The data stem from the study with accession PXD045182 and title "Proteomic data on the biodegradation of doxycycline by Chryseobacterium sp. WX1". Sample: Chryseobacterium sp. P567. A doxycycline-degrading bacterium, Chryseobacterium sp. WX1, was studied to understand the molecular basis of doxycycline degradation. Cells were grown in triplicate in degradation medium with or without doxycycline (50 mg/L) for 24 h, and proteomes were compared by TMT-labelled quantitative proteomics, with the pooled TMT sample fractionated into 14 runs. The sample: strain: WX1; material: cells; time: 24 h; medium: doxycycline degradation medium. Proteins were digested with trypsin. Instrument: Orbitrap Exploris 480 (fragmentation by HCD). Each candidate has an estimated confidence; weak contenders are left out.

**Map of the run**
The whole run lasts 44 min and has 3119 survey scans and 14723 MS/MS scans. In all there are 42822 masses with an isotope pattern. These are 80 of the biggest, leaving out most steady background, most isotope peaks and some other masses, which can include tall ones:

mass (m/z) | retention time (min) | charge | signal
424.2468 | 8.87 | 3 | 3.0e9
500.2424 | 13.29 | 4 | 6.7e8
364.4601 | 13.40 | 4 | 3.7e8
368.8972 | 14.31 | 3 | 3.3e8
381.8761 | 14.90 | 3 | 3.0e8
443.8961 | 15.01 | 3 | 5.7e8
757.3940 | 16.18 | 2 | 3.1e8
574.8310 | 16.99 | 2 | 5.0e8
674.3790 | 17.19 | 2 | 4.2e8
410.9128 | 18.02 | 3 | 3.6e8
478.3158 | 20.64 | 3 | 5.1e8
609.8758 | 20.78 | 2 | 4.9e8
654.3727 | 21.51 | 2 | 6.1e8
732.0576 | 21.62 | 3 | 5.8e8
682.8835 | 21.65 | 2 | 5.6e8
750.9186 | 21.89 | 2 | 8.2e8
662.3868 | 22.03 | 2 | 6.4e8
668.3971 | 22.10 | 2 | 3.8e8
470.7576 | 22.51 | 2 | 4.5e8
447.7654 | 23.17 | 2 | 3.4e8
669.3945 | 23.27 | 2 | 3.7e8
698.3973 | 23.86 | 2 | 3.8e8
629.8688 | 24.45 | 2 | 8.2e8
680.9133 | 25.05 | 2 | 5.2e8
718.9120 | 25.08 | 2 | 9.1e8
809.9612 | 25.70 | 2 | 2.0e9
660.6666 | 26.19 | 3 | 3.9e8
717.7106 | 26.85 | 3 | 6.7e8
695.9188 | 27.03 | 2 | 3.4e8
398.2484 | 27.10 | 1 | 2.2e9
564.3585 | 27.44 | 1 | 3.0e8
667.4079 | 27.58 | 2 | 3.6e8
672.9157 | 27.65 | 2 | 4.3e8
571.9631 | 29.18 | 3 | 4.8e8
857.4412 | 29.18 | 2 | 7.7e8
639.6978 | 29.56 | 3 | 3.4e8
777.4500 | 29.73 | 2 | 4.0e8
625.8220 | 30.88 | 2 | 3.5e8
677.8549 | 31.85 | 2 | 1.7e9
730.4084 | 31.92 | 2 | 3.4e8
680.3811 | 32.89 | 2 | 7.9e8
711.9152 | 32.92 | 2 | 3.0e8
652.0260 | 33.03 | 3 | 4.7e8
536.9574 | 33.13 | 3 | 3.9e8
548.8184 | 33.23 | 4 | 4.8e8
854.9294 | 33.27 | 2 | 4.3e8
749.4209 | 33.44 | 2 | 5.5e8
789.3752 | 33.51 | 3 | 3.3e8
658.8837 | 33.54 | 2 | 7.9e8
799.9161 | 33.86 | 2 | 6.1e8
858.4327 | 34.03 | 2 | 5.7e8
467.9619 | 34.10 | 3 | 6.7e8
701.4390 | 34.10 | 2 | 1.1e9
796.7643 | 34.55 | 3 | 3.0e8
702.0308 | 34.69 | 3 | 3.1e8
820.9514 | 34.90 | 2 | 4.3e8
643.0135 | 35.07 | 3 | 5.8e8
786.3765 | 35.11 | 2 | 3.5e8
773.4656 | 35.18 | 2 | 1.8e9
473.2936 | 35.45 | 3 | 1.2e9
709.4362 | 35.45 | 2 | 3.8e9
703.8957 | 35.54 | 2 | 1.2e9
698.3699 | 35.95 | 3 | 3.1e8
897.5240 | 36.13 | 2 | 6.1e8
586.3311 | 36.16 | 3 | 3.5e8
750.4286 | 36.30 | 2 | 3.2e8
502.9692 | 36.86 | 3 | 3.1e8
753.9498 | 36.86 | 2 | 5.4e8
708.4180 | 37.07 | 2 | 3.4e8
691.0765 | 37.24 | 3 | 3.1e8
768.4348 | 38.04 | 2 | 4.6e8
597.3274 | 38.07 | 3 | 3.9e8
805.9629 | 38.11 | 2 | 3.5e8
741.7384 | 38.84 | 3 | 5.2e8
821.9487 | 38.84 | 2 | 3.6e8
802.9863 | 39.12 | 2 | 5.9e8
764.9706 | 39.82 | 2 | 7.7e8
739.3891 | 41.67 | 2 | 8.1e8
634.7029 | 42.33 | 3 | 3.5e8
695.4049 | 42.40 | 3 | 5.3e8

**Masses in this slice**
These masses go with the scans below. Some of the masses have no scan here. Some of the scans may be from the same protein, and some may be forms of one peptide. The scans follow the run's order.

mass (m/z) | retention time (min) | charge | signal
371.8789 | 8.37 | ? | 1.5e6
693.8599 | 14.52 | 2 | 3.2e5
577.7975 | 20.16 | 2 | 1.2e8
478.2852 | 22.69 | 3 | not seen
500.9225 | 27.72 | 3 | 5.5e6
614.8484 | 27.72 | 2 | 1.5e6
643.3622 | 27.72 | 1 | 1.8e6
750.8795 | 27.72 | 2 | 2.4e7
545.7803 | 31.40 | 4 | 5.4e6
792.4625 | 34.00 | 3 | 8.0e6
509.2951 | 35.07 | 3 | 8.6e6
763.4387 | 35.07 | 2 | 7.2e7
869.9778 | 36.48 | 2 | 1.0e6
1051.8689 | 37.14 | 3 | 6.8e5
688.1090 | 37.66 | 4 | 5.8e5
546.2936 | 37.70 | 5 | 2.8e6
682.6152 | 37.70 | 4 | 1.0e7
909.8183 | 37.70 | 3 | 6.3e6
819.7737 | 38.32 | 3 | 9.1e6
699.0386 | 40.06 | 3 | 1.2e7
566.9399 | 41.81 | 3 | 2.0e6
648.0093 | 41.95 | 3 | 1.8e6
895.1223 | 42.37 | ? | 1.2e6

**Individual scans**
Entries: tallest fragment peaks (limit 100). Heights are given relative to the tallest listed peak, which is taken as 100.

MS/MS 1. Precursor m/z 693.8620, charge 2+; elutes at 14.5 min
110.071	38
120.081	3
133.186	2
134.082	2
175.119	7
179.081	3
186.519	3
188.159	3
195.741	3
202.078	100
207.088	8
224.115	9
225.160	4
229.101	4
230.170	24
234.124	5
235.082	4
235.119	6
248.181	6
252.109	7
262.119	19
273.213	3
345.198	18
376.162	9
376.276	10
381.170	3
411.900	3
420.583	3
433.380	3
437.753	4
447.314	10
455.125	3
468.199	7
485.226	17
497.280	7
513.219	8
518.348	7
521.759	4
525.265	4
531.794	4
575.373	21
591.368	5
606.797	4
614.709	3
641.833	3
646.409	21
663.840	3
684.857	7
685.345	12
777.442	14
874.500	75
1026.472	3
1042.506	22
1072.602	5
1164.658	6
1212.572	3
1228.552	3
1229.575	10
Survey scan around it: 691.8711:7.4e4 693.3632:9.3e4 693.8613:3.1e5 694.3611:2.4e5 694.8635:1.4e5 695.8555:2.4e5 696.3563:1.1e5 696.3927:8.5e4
Leading candidate: NFNHPMAGAAK(tmt) - almost certain, 99%
From: CoA transferase subunit A (EU348_08690, A0A411DLU1, Chryseobacterium indologenes)
Ions assigned:
mz,ion
110.071,Imm-H
120.081,Imm-F
224.115,internal-NH-28
229.101,internal-PM
230.170,intact tag
234.124,a2
235.119,internal-HP
252.109,internal-NH
262.119,b2
376.162,b3
376.276,y1
437.753,y7^2
447.314,y2
485.226,a4
513.219,b4
518.348,y3
575.373,y4
646.409,y5
684.857,prec-18^2
685.345,prec-17^2
777.442,y6
874.500,y7

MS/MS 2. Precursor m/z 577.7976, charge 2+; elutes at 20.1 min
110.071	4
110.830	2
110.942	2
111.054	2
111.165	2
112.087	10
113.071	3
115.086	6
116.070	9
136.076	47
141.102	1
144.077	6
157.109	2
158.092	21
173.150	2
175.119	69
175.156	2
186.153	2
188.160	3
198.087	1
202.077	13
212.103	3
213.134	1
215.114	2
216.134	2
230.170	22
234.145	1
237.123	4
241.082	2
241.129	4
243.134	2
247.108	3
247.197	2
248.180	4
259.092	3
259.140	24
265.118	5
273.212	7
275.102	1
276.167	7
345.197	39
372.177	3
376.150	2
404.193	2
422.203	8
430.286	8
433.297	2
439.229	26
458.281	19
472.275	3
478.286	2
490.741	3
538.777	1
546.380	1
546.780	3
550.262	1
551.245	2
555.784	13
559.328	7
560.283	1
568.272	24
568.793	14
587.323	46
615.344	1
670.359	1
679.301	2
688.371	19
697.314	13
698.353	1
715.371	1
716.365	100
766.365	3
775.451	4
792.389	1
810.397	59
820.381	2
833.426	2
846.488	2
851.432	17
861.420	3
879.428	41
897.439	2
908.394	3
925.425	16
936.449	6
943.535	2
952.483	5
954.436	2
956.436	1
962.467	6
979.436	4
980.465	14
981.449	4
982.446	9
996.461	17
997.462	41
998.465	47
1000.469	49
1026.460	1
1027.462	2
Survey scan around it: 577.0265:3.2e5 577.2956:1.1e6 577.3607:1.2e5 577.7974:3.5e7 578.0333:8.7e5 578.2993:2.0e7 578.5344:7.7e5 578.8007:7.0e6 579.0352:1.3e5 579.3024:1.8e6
Leading candidate: (tmt)-DIEEYTR - almost certain, 99%
From: Bifunctional protein FolD (folD, A0A411DP87, Chryseobacterium indologenes)
Ions assigned:
mz,ion
112.087,Imm-R-17
136.076,Imm-Y
157.109,y1-18
158.092,y1-17
175.119,y1
230.170,intact tag
237.123,internal-YT-28
241.082,internal-EE-18
243.134,internal-IE
247.108,internal-YT-18
259.092,internal-EE
259.140,y2-17
265.118,internal-YT
276.167,y2
345.197,b1
372.177,internal-IEE
422.203,y3-17
430.286,a2
439.229,y3
458.281,b2
550.262,y4-18
551.245,y4-17
559.328,a3
568.272,y4
568.793,prec-18^2
587.323,b3
679.301,y5-18
688.371,a4
697.314,y5
698.353,b4-18
716.365,b4
792.389,y6-18
810.397,y6
851.432,a5
861.420,b5-18
879.428,b5
962.467,b6-18

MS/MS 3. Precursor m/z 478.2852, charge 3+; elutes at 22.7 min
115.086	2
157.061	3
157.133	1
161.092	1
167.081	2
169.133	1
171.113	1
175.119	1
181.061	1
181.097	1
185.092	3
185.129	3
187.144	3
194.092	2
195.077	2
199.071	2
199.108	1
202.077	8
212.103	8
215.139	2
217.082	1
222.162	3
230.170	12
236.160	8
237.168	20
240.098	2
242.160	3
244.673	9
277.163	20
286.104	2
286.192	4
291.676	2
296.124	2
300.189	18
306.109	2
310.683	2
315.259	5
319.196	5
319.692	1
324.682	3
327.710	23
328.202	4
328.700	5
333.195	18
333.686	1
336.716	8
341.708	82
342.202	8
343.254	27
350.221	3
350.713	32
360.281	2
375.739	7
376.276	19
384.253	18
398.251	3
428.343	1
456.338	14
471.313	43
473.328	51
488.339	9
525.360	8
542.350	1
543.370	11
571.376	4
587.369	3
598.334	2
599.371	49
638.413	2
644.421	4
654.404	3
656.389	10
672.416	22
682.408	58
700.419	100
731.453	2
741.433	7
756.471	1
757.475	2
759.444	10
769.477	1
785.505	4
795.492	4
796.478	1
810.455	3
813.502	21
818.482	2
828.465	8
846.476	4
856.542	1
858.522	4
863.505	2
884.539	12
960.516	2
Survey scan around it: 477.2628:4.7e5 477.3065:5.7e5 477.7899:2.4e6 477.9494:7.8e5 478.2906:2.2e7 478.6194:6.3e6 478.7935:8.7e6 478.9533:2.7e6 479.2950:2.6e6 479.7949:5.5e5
Leading candidate: (tmt)-IISESSNPK(tmt) - almost certain, 99%
From: Glycerol-3-phosphate dehydrogenase (EU348_14760, A0A411DU34, Chryseobacterium indologenes)
Ions assigned:
mz,ion
230.170,intact tag
237.168,y2^2
315.259,a1
328.700,y4-18^2
343.254,b1
376.276,y1
428.343,a2
456.338,b2
473.328,y2
525.360,b3-18
543.370,b3
587.369,y3
644.421,a4
654.404,b4-18
656.389,y4-18
672.416,b4
731.453,a5
741.433,b5-18
759.444,b5
818.482,a6
828.465,b6-18
846.476,b6
960.516,b7

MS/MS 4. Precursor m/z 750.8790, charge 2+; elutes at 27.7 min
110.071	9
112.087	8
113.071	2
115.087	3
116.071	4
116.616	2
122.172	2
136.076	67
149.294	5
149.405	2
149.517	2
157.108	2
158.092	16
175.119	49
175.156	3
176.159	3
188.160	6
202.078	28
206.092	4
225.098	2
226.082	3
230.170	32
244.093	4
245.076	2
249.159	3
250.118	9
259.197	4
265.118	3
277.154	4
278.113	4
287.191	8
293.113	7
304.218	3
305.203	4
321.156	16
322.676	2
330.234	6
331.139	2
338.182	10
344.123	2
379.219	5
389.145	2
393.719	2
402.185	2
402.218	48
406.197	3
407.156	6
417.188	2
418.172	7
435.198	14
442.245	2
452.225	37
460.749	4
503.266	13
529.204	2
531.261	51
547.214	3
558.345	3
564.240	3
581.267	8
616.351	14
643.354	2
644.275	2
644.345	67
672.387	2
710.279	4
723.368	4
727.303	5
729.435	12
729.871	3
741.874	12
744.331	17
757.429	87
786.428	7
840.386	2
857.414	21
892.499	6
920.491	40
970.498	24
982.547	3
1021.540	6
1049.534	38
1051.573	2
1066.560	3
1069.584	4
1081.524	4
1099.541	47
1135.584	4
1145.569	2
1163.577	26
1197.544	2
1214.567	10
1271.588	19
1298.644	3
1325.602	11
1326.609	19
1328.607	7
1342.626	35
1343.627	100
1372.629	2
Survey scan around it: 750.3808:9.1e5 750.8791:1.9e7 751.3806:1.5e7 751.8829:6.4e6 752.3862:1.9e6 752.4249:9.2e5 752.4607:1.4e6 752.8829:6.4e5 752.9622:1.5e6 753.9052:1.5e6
Leading candidate: (tmt)-GDEILYENYR - almost certain, 99%
From: Serine hydrolase (EG352_13575, A0A3G5YXZ4, Chryseobacterium indologenes)
Ions assigned:
mz,ion
112.087,Imm-R-17
136.076,Imm-Y
157.108,y1-18
158.092,y1-17
175.119,y1
226.082,internal-EN-18
230.170,intact tag
244.093,internal-EN
245.076,internal-DE
249.159,internal-LY-28
250.118,internal-NY-28
259.197,a1
265.118,internal-YE-28
277.154,internal-LY
278.113,internal-NY
287.191,b1
293.113,internal-YE
321.156,y2-17
338.182,y2
389.145,internal-YEN-18
402.218,b2
406.197,internal-LYE
407.156,internal-YEN
435.198,y3-17
452.225,y3
503.266,a3
531.261,b3
564.240,y4-17
581.267,y4
616.351,a4
644.345,b4
727.303,y5-17
729.435,a5
741.874,prec-18^2
744.331,y5
757.429,b5
840.386,y6-17
857.414,y6
892.499,a6
920.491,b6
970.498,y7
1021.540,a7
1049.534,b7
1081.524,y8-18
1099.541,y8
1135.584,a8
1145.569,b8-18
1163.577,b8
1197.544,y9-17
1214.567,y9

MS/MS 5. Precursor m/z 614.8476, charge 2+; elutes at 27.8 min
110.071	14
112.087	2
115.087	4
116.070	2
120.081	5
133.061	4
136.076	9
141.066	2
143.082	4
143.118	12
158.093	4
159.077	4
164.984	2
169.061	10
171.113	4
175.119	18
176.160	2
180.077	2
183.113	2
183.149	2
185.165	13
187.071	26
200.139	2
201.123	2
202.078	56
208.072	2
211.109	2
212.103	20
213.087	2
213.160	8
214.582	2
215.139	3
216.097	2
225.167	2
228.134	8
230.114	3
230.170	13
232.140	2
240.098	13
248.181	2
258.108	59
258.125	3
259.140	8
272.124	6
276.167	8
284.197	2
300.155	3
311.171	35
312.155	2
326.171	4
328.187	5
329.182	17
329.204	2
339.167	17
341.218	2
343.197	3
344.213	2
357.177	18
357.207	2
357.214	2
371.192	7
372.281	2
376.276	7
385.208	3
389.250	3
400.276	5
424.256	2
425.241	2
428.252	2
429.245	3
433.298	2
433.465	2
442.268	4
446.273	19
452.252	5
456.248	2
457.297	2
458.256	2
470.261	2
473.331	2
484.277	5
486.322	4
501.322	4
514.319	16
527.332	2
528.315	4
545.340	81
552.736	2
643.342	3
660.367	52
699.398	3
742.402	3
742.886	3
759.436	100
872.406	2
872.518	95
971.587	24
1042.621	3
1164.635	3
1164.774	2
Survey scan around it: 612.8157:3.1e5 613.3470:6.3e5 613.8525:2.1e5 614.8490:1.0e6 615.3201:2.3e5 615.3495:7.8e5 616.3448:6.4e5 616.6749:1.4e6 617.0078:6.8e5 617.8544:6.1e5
Leading candidate: EGAVIVDVGITR - almost certain, 99%
From: Bifunctional protein FolD (folD, A0A411DP87, Chryseobacterium indologenes)
Ions assigned:
mz,ion
112.087,Imm-R-17
143.118,internal-AV-28
158.093,y1-17
159.077,a2
169.061,b2-18
171.113,internal-AV
175.119,y1
185.165,internal-VI-28
187.071,b2
213.160,internal-VI
215.139,internal-IT
228.134,internal-GAV
230.114,a3
240.098,b3-18
258.108,b3
259.140,y2-17
272.124,internal-DVG
276.167,y2
284.197,internal-AVI
328.187,internal-IVD
329.182,a4
339.167,b4-18
341.218,internal-GAVI
357.177,b4
371.192,internal-VDVG
385.208,internal-DVGI
389.250,y3
428.252,y8-17^2
429.245,y4-17
442.268,a5
446.273,y4
452.252,b5-18
470.261,b5
527.332,y5-18
528.315,y5-17
545.340,y5
643.342,y6-17
660.367,y6
742.402,y7-17
759.436,y7
872.518,y8
971.587,y9
1042.621,y10

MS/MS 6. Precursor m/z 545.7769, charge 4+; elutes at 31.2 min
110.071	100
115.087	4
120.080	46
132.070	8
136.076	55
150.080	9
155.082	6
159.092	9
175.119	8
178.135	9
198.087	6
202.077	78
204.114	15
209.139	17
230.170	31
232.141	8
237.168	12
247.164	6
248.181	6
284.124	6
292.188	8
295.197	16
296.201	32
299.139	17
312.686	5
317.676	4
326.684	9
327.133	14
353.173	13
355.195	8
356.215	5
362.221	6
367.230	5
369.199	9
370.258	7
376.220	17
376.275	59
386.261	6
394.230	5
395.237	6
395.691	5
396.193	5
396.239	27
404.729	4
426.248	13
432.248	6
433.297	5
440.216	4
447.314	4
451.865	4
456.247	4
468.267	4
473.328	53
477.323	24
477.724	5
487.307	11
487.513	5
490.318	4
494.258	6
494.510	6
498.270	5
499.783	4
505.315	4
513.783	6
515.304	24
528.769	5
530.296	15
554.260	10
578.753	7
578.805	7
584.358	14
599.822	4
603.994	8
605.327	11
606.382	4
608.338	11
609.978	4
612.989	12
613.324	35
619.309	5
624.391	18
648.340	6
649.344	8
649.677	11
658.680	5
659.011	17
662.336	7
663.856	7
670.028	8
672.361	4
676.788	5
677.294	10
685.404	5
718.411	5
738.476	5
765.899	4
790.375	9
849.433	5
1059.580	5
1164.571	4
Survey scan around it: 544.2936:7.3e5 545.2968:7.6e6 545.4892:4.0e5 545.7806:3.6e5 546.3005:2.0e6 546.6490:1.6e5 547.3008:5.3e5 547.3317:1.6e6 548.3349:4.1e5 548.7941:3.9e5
Leading candidate: (tmt)-HMYEYSDN(deam)TALFTK(tmt) via the M+1 peak - about even, 55%
From: NADH-quinone oxidoreductase subunit N (nuoN, A0A411DPG3, Chryseobacterium indologenes), if the peptide is right
Ions assigned:
mz,ion
110.071,Imm-H
120.080,Imm-F
136.076,Imm-Y
230.170,intact tag
367.230,b1
376.275,y1
395.691,b4^2
396.193,b4^2+i
477.323,y2
498.270,b2
606.382,y3-18
624.391,y3
790.375,b4

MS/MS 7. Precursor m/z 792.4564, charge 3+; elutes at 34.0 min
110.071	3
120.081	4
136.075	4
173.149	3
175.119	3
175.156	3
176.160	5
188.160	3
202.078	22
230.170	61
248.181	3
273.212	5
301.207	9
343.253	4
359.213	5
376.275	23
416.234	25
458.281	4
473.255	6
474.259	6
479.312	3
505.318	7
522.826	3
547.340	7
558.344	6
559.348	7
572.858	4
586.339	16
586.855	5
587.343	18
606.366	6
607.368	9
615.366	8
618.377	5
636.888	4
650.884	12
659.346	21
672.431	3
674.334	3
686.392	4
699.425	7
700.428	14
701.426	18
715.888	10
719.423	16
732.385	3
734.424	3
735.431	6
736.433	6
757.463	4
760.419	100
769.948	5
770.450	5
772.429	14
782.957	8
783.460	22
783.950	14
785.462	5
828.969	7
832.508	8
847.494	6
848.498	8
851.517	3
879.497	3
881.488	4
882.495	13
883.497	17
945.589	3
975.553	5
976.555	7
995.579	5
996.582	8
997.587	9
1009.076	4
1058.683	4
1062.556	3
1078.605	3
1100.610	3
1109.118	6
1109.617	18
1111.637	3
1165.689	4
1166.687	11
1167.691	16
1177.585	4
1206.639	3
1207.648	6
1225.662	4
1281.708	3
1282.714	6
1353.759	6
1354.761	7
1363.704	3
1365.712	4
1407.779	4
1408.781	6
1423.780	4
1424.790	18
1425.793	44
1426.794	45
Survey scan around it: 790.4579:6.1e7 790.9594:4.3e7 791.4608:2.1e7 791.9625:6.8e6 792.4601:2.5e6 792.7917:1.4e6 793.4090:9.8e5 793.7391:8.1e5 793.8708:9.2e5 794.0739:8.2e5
Leading candidate: (tmt)-EWEGNK(tmt)DILITAGNK(tmt) - almost certain, 99%
From: ATP-binding cassette domain-containing protein (EU348_13405, A0A411DP97, Chryseobacterium indologenes)
Ions assigned:
mz,ion
230.170,intact tag
359.213,b1
376.275,y1
547.340,y3
618.377,y4
659.346,b7^2
674.334,b3
715.888,b8^2
719.423,y5
772.429,b9^2
828.969,b10^2
832.508,y6
851.517,y12^2
879.497,b11^2
945.589,y7
1009.076,y14^2
1058.683,y8

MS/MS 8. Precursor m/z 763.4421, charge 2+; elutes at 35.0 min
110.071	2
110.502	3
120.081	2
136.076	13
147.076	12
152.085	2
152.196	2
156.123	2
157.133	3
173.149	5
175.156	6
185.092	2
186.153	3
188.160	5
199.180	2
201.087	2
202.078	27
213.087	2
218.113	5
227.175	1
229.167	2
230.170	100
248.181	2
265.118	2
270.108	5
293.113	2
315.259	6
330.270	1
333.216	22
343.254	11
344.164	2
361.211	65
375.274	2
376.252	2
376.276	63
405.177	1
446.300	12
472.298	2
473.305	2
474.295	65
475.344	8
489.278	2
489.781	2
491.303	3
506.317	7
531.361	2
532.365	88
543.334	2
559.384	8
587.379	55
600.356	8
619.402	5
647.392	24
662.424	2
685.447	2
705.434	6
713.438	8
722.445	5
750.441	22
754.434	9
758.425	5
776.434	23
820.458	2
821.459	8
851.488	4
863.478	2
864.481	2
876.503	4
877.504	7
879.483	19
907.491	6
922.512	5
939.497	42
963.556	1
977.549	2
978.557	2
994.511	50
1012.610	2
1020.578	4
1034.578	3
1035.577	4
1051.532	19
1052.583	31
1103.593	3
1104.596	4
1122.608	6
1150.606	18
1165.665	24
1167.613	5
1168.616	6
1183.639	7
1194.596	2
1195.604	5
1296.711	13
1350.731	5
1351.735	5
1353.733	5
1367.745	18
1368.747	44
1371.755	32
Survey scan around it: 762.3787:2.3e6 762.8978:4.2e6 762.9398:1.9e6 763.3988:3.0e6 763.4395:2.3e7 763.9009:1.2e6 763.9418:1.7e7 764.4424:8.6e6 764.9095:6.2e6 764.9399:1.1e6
Leading candidate: (tmt)-IYLSDTLDK(tmt) - highly likely, 90%
From: Glycerol-3-phosphate dehydrogenase (EU348_14760, A0A411DU34, Chryseobacterium indologenes)
Ions assigned:
mz,ion
136.076,Imm-Y
230.170,intact tag
315.259,a1
343.254,b1
376.276,y1
491.303,y2
506.317,b2
619.402,b3
705.434,y4
754.434,prec-18^2
820.458,y5
821.459,b5
907.491,y6
922.512,b6
1020.578,y7
1183.639,y8

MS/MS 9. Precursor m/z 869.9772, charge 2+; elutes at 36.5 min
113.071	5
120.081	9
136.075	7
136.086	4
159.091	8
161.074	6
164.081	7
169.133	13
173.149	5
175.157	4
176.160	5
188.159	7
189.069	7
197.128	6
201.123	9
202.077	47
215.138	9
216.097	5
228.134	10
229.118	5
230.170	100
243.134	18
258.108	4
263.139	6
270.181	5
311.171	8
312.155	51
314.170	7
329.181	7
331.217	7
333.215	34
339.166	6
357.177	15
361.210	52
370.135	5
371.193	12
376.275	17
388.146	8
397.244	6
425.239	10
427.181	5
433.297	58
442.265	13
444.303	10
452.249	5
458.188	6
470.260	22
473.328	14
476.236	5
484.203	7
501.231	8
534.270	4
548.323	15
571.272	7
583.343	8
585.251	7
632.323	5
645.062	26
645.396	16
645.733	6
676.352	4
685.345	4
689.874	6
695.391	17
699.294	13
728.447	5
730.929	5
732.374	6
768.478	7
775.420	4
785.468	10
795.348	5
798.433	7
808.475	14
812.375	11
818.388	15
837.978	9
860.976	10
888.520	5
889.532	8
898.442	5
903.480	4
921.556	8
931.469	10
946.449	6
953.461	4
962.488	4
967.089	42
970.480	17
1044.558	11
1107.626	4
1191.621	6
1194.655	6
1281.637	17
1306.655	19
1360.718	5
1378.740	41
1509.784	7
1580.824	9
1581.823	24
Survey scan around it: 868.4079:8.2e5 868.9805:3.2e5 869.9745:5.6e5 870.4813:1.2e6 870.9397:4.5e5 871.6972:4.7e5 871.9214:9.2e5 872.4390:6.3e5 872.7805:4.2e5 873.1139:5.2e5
Leading candidate: (tmt)-MPSSGEILFDGK(tmt) - almost certain, 99%
From: ATP-binding cassette domain-containing protein (EU348_13405, A0A411DP97, Chryseobacterium indologenes)
Ions assigned:
mz,ion
120.081,Imm-F
230.170,intact tag
333.215,a1
361.210,b1
376.275,y1
433.297,y2
458.188,internal-PSSGE
548.323,y3
571.272,internal-PSSGEI
632.323,b4
689.874,y11^2
695.391,y4
808.475,y5
818.388,b6
860.976,prec-18^2
903.480,a7
921.556,y6
931.469,b7
1044.558,b8
1107.626,y8
1191.621,b9
1194.655,y9
1306.655,b10
1360.718,y11-18
1378.740,y11

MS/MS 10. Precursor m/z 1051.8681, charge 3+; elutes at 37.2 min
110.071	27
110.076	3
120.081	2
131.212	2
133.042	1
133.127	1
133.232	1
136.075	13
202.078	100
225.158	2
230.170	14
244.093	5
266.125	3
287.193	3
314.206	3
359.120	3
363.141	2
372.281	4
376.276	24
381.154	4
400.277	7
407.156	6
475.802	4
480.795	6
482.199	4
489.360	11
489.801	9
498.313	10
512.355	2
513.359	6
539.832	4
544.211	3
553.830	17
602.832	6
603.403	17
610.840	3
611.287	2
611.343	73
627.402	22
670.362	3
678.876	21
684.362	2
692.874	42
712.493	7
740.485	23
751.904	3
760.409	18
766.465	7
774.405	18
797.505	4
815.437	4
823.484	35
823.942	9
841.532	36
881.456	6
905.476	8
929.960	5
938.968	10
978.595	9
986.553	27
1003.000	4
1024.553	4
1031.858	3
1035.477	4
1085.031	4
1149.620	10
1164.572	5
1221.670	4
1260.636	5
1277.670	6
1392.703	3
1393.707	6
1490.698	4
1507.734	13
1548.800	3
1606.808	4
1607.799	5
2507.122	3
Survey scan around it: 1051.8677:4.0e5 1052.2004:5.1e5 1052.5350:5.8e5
Leading candidate: (tmt)-GLINITHQDYYVN(deam)DQYYGYNLK(tmt) - almost certain, 99%
From: Uncharacterized protein (EU348_09130, A0A411DLX2, Chryseobacterium indologenes)
Ions assigned:
mz,ion
110.071,Imm-H
136.075,Imm-Y
230.170,intact tag
244.093,internal-QD
266.125,internal-HQ
287.193,b1
359.120,internal-N(deam)DQ
372.281,a2
376.276,y1
381.154,internal-HQD
400.277,b2
407.156,internal-QDY
480.795,b7-18^2
482.199,internal-THQD
489.360,y2
489.801,b7^2
513.359,b3
553.830,b8^2
602.832,b9-17^2
603.403,y3
611.343,b9^2
627.402,b4
684.362,b10-17^2
692.874,b10^2
712.493,a5
740.485,b5
766.465,y4
774.405,b11^2
815.437,b12-17^2
823.484,y5
823.942,b12^2
841.532,b6
881.456,b13^2
929.960,b14-18^2
938.968,b14^2
978.595,b7
986.553,y6
1003.000,b15^2
1149.620,y7
1221.670,b9
1260.636,y8-17
1277.670,y8
1392.703,y9
1490.698,y10-17
1507.734,y10
1606.808,y11
1607.799,y11+i

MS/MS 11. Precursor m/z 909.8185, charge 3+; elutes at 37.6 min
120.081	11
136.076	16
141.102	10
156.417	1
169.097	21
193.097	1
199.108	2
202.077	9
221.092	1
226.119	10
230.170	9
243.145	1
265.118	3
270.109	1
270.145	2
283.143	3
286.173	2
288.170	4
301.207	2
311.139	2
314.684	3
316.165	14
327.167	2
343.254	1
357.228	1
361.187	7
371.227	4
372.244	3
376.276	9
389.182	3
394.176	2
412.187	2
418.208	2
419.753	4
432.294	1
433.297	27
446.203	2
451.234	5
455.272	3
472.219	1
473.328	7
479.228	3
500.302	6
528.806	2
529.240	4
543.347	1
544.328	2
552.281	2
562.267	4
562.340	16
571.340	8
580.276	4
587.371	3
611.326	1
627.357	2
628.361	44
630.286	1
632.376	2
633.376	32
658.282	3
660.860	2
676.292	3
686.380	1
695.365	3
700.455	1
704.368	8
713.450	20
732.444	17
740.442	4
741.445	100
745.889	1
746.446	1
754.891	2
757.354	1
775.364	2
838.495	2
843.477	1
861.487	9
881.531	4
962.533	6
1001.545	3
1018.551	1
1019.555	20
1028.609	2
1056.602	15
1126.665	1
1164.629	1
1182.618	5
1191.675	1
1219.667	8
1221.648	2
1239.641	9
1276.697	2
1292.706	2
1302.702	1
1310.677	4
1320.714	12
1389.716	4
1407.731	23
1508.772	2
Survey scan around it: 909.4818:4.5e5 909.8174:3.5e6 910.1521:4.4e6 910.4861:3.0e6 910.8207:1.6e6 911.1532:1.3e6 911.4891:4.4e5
Leading candidate: (tmt)-AAQAGIPAFYTPAGYGTEVAEGK(tmt) - almost certain, 99%
From: CoA transferase subunit A (EU348_08690, A0A411DLU1, Chryseobacterium indologenes)
Ions assigned:
mz,ion
120.081,Imm-F
136.076,Imm-Y
141.102,internal-PA-28
169.097,internal-PA
193.097,internal-GY-28
199.108,internal-TP
221.092,internal-GY
226.119,internal-PAG
230.170,intact tag
265.118,internal-YT
270.145,internal-TPA
283.143,internal-FY-28
301.207,b1
311.139,internal-FY
316.165,internal-PAF
327.167,internal-TPAG
372.244,b2
376.276,y1
389.182,internal-PAGY
394.176,internal-FYT-18
412.187,internal-FYT
433.297,y2
446.203,internal-PAGYG
479.228,internal-PAFY
500.302,b3
543.347,a4
544.328,y3-18
562.340,y3
571.340,b4
580.276,internal-PAFYT
628.361,b5
633.376,y4
695.365,y12-18^2
704.368,y12^2
713.450,a6
732.444,y5
741.445,b6
745.889,y13-18^2
754.891,y13^2
838.495,b7
843.477,y6-18
861.487,y6
962.533,y7
1001.545,y8-18
1019.555,y8
1028.609,a9
1056.602,b9
1182.618,y9
1191.675,a10
1219.667,b10
1239.641,y10
1302.702,b11-18
1310.677,y11
1320.714,b11
1389.716,y12-18
1407.731,y12
1508.772,y13

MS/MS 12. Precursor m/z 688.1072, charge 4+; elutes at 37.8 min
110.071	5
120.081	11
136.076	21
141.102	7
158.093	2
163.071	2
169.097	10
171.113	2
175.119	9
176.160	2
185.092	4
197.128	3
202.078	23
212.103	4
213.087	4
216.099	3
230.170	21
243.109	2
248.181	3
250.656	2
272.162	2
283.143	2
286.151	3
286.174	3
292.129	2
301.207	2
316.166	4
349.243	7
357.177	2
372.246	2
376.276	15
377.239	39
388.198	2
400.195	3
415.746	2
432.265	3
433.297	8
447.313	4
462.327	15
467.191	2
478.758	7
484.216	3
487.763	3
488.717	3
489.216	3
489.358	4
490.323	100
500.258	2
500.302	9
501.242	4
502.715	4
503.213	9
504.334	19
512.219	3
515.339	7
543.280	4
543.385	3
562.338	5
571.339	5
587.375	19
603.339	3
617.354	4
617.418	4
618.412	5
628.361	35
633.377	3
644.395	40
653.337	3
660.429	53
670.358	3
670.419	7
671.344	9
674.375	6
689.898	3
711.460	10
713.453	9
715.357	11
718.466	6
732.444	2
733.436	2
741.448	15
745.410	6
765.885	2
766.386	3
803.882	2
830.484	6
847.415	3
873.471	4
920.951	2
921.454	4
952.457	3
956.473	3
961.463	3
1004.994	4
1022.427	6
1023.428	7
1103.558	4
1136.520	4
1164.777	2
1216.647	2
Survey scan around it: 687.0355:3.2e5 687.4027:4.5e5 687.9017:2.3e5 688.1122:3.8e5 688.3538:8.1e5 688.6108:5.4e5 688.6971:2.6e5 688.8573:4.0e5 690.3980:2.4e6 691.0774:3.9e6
Compared with scan 11, the neutral mass is about 21.97 Da heavier. Recurring here: that scan's b4, b5, b6, y1, y2, y3, y4 and y5. Shifted by that mass, divided by the ion's charge: scan 11's y12^2 to 715.357, y13^2 to 765.885.
Leading candidate: (tmt)-AAQAGIPAFYTPAGYGTEVAEGK(tmt) with a sodium ion in place of a proton (+21.982 Da) (unlocalised) - highly likely, 90%
From: CoA transferase subunit A (EU348_08690, A0A411DLU1, Chryseobacterium indologenes)
Ions assigned:
mz,ion
120.081,Imm-F
136.076,Imm-Y
230.170,intact tag
292.129,internal-AGY
301.207,b1
316.166,internal-PAF
357.177,internal-VAEG
372.246,b2
376.276,y1
433.297,y2
500.302,b3
562.338,y3
571.339,b4
628.361,b5
633.377,y4
713.453,a6
715.357,y12^2
732.444,y5
741.448,b6
765.885,y13^2
766.386,y13^2+i
847.415,y14^2
920.951,y15^2
921.454,y15^2+i
956.473,y16^2
1004.994,y17^2

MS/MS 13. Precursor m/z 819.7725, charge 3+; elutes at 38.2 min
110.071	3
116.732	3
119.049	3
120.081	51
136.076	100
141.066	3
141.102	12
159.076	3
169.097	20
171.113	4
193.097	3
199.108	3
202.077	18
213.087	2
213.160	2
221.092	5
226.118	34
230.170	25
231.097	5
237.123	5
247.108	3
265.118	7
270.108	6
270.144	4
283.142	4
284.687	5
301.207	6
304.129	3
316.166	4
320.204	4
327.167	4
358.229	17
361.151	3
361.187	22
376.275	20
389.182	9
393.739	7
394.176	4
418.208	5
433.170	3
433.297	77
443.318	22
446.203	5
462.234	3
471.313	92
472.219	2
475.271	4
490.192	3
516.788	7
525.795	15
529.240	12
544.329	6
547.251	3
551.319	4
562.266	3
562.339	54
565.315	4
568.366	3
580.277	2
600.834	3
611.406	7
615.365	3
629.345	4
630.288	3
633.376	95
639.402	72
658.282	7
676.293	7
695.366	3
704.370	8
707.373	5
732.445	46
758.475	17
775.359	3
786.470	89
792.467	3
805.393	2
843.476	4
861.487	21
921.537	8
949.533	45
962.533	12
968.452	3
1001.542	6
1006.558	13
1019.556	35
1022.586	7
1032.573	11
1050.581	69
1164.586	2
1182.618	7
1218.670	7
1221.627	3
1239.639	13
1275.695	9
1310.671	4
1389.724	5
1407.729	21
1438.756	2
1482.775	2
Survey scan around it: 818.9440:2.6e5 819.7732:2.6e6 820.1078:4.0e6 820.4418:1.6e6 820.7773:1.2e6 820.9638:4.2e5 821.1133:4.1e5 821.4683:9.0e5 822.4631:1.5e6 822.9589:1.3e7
Relative to scan 11, the neutral mass is about 270.14 Da lighter. Shared peaks include that scan's y6, y7, y8, y9, y10, y11, y12 and y12^2. Moved by the same mass: that scan's b5 to 358.229 (b2 here), b6 to 471.313 (b3 here), b7 to 568.366 (b4 here), b9 to 786.470 (b6 here), b10 to 949.533 (b7 here).
Leading candidate: (tmt)-AGIPAFYTPAGYGTEVAEGK(tmt) - almost certain, 99%
From: CoA transferase subunit A (EU348_08690, A0A411DLU1, Chryseobacterium indologenes)
Ions assigned:
mz,ion
120.081,Imm-F
136.076,Imm-Y
141.066,internal-GT-18
141.102,internal-PA-28
159.076,internal-GT
169.097,internal-PA
171.113,internal-GI
193.097,internal-GY-28
199.108,internal-TP
213.087,internal-TE-18
221.092,internal-GY
226.118,internal-PAG
230.170,intact tag
231.097,internal-TE
237.123,internal-YT-28
247.108,internal-YT-18
265.118,internal-YT
270.144,internal-TPA
301.207,b1
316.166,internal-PAF
327.167,internal-TPAG
358.229,b2
376.275,y1
389.182,internal-PAGY
433.297,y2
443.318,a3
446.203,internal-PAGYG
471.313,b3
544.329,y3-18
547.251,internal-PAGYGT
562.339,y3
568.366,b4
580.277,internal-PAFYT
611.406,a5
615.365,y4-18
633.376,y4
639.402,b5
695.366,y12-18^2
704.370,y12^2
732.445,y5
758.475,a6
786.470,b6
843.476,y6-18
861.487,y6
921.537,a7
949.533,b7
962.533,y7
1001.542,y8-18
1019.556,y8
1022.586,a8
1032.573,b8-18
1050.581,b8
1182.618,y9
1218.670,b10
1221.627,y10-18
1239.639,y10
1275.695,b11
1310.671,y11
1389.724,y12-18
1407.729,y12
1438.756,b12

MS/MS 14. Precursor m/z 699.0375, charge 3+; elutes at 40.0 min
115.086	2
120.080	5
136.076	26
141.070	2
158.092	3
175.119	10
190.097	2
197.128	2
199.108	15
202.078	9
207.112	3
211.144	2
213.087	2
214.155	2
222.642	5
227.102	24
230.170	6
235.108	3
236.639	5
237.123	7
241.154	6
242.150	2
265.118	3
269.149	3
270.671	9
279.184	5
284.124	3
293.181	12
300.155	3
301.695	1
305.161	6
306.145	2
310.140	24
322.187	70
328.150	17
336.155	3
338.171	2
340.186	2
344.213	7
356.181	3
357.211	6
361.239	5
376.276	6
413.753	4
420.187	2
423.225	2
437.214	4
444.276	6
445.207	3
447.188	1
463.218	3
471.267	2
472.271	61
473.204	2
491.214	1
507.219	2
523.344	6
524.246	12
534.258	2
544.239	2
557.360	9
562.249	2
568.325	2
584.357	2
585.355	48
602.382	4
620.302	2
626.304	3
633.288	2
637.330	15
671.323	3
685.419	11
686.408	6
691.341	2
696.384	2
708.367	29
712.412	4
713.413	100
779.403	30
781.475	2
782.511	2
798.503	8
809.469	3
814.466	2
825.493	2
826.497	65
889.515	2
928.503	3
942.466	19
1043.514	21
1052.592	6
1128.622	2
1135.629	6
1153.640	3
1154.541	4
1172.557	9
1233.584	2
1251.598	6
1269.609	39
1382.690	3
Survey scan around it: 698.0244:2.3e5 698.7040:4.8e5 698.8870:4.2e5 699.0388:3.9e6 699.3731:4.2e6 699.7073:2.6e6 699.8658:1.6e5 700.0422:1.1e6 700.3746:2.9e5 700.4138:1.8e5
Leading candidate: (tmt)-NQIQLPETYAALSDFR - almost certain, 99%
From: Uncharacterized protein (EU348_03465, A0A411DIS4, Chryseobacterium indologenes)
Ions assigned:
mz,ion
120.080,Imm-F
136.076,Imm-Y
158.092,y1-17
175.119,y1
199.108,internal-PE-28
207.112,internal-YA-28
211.144,internal-LP
214.155,internal-QI-28
227.102,internal-PE
230.170,intact tag
235.108,internal-YA
237.123,internal-TY-28
242.150,internal-QI
265.118,internal-TY
305.161,y2-17
306.145,internal-YAA
310.140,internal-PET-18
322.187,y2
328.150,internal-PET
336.155,internal-TYA
340.186,internal-LPE
344.213,b1
420.187,y3-17
437.214,y3
444.276,a2
463.218,internal-LSDF
472.271,b2
491.214,internal-PETY
507.219,y4-17
524.246,y4
557.360,a3
562.249,internal-PETYA
568.325,b3-17
585.355,b3
620.302,y5-17
626.304,y11-18^2
633.288,internal-PETYAA
637.330,y5
685.419,a4
691.341,y6-17
696.384,b4-17
708.367,y6
713.413,b4
779.403,y7
798.503,a5
809.469,b5-17
826.497,b5
942.466,y8
1043.514,y9
1052.592,b7
1135.629,b8-18
1153.640,b8
1154.541,y10-18
1172.557,y10
1251.598,y11-18
1269.609,y11
1382.690,y12

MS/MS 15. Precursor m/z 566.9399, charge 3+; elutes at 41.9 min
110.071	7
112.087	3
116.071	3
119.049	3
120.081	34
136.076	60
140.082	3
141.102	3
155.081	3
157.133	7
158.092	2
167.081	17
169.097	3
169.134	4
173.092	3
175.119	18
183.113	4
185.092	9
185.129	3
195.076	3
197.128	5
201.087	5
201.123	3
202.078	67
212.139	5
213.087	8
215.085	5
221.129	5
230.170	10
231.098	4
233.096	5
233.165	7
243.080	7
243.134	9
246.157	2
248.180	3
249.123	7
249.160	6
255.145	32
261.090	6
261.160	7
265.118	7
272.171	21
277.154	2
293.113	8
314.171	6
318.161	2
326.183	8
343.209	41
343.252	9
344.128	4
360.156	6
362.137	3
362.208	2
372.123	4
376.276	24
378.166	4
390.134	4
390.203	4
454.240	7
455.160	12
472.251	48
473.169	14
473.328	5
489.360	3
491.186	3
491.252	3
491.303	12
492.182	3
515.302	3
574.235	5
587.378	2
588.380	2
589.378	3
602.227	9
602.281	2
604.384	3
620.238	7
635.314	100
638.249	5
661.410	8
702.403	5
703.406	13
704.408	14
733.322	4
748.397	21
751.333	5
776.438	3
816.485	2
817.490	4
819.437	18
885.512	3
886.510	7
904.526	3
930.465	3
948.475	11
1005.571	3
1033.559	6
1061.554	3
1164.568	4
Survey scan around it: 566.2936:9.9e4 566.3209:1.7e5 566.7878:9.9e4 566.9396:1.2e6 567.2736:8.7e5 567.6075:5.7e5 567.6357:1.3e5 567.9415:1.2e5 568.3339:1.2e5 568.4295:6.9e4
Leading candidate: EMETFLEAIYEAPR - almost certain, 99%
From: Glycerol-3-phosphate dehydrogenase (EU348_14760, A0A411DU34, Chryseobacterium indologenes)
Ions assigned:
mz,ion
112.087,Imm-R-17
120.081,Imm-F
136.076,Imm-Y
141.102,internal-AP-28
157.133,internal-AI-28
158.092,y1-17
169.097,internal-AP
173.092,internal-EA-28
175.119,y1
185.129,internal-AI
201.087,internal-EA
213.087,internal-ET-18
221.129,internal-TF-28
231.098,internal-ET
233.096,a2
233.165,internal-FL-28
243.080,b2-18
243.134,internal-LE
249.123,internal-TF
249.160,internal-IY-28
255.145,y2-17
261.090,b2
261.160,internal-FL
265.118,internal-YE-28
272.171,y2
277.154,internal-IY
293.113,internal-YE
314.171,internal-LEA
318.161,y5^2
326.183,y3-17
343.209,y3
360.156,internal-ETF-18
362.137,a3
362.208,internal-TFL
372.123,b3-18
378.166,internal-ETF
390.134,b3
390.203,internal-FLE
454.240,y4-18
472.251,y4
473.169,b4-18
491.186,b4
491.252,internal-ETFL
620.238,b5-18
635.314,y5
638.249,b5
733.322,b6-18
748.397,y6
751.333,b6
819.437,y7
930.465,y8-18
948.475,y8
1061.554,y9

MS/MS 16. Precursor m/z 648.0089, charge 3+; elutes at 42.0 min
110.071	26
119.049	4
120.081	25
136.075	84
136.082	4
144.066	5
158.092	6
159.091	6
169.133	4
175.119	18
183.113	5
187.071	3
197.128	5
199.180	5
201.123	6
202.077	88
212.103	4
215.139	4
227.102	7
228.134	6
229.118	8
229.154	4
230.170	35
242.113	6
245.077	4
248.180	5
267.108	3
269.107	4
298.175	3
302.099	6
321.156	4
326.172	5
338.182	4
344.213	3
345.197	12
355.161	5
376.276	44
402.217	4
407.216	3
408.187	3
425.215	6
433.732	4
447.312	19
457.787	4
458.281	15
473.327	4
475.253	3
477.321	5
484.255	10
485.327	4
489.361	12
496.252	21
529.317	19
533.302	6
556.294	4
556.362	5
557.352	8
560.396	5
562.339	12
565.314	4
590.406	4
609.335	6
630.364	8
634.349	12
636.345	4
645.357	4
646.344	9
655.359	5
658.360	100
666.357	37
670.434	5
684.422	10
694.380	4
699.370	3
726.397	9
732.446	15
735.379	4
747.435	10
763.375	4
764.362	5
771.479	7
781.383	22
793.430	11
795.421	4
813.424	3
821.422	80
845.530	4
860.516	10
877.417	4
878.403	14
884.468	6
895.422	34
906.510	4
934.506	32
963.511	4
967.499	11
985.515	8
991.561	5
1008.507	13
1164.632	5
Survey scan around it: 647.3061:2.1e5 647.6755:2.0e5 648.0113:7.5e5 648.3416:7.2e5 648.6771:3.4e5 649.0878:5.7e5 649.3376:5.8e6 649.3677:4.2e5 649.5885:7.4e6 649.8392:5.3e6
Leading candidate: (tmt)-DIAEYLLNN(deam)GIASYR - almost certain, 99%
From: DUF3887 domain-containing protein (EU348_12915, A0A411DNT4, Chryseobacterium indologenes)
Ions assigned:
mz,ion
136.075,Imm-Y
158.092,y1-17
175.119,y1
228.134,internal-LN
230.170,intact tag
321.156,y2-17
338.182,y2
345.197,b1
408.187,y3-17
425.215,y3
458.281,b2
496.252,y4
529.317,b3
609.335,y5
630.364,a4
658.360,b4
666.357,y6
763.375,y7-18
764.362,y7-17
781.383,y7
793.430,a5
821.422,b5
877.417,y8-18
878.403,y8-17
895.422,y8
906.510,a6
934.506,b6
1008.507,y9

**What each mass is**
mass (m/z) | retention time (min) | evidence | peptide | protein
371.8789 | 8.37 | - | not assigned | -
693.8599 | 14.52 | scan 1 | NFNHPMAGAAK(tmt) | CoA transferase subunit A (A0A411DLU1)
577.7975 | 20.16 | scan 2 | (tmt)-DIEEYTR | folD
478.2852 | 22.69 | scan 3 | (tmt)-IISESSNPK(tmt) | Glycerol-3-phosphate dehydrogenase (A0A411DU34)
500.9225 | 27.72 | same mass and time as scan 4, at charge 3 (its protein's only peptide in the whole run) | (tmt)-GDEILYENYR | Serine hydrolase (A0A3G5YXZ4) (rests on one peptide)
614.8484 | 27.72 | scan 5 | EGAVIVDVGITR | folD
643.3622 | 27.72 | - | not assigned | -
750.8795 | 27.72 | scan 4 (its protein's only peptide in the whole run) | (tmt)-GDEILYENYR | Serine hydrolase (A0A3G5YXZ4) (rests on one peptide)
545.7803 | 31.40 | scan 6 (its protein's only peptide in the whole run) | (tmt)-HMYEYSDN(deam)TALFTK(tmt) via the M+1 peak (uncertain) | nuoN, if the peptide is right (rests on one peptide)
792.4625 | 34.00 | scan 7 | (tmt)-EWEGNK(tmt)DILITAGNK(tmt) | ATP-binding cassette domain-containing protein (A0A411DP97)
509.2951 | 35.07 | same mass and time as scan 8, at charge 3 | (tmt)-IYLSDTLDK(tmt) | Glycerol-3-phosphate dehydrogenase (A0A411DU34)
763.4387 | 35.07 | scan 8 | (tmt)-IYLSDTLDK(tmt) | Glycerol-3-phosphate dehydrogenase (A0A411DU34)
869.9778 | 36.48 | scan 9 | (tmt)-MPSSGEILFDGK(tmt) | ATP-binding cassette domain-containing protein (A0A411DP97)
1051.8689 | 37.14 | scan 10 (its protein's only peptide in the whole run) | (tmt)-GLINITHQDYYVN(deam)DQYYGYNLK(tmt) | Uncharacterized protein (A0A411DLX2) (rests on one peptide)
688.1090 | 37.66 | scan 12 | (tmt)-AAQAGIPAFYTPAGYGTEVAEGK(tmt) plus a sodium ion in place of a proton (+21.982 Da), site not determined | CoA transferase subunit A (A0A411DLU1)
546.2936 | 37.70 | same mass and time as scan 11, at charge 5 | (tmt)-AAQAGIPAFYTPAGYGTEVAEGK(tmt) | CoA transferase subunit A (A0A411DLU1)
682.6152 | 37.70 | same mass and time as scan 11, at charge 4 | (tmt)-AAQAGIPAFYTPAGYGTEVAEGK(tmt) | CoA transferase subunit A (A0A411DLU1)
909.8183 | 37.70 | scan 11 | (tmt)-AAQAGIPAFYTPAGYGTEVAEGK(tmt) | CoA transferase subunit A (A0A411DLU1)
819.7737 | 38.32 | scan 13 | (tmt)-AGIPAFYTPAGYGTEVAEGK(tmt) | CoA transferase subunit A (A0A411DLU1)
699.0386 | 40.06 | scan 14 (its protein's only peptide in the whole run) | (tmt)-NQIQLPETYAALSDFR | Uncharacterized protein (A0A411DIS4) (rests on one peptide)
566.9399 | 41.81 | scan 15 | EMETFLEAIYEAPR | Glycerol-3-phosphate dehydrogenase (A0A411DU34)
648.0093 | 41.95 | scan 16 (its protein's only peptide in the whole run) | (tmt)-DIAEYLLNN(deam)GIASYR | DUF3887 domain-containing protein (A0A411DNT4) (rests on one peptide)
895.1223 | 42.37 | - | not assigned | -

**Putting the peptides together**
- Scans 1, 11, 12 and 13: 3 peptides of CoA transferase subunit A (EU348_08690, A0A411DLU1, Chryseobacterium indologenes). These scans cover residues 110-132 and 174-184 of its 233 residues.
- Scans 2 and 5: 2 peptides of Bifunctional protein FolD (folD, A0A411DP87, Chryseobacterium indologenes). These scans cover residues 198-204 and 226-237 of its 294 residues.
- Scans 3, 8 and 15: 3 peptides of Glycerol-3-phosphate dehydrogenase (EU348_14760, A0A411DU34, Chryseobacterium indologenes). These scans cover residues 6-14, 101-109 and 239-252 of its 346 residues.
- Scans 7 and 9: 2 peptides of ATP-binding cassette domain-containing protein (EU348_13405, A0A411DP97, Chryseobacterium indologenes). These scans cover residues 52-63 and 217-231 of its 271 residues.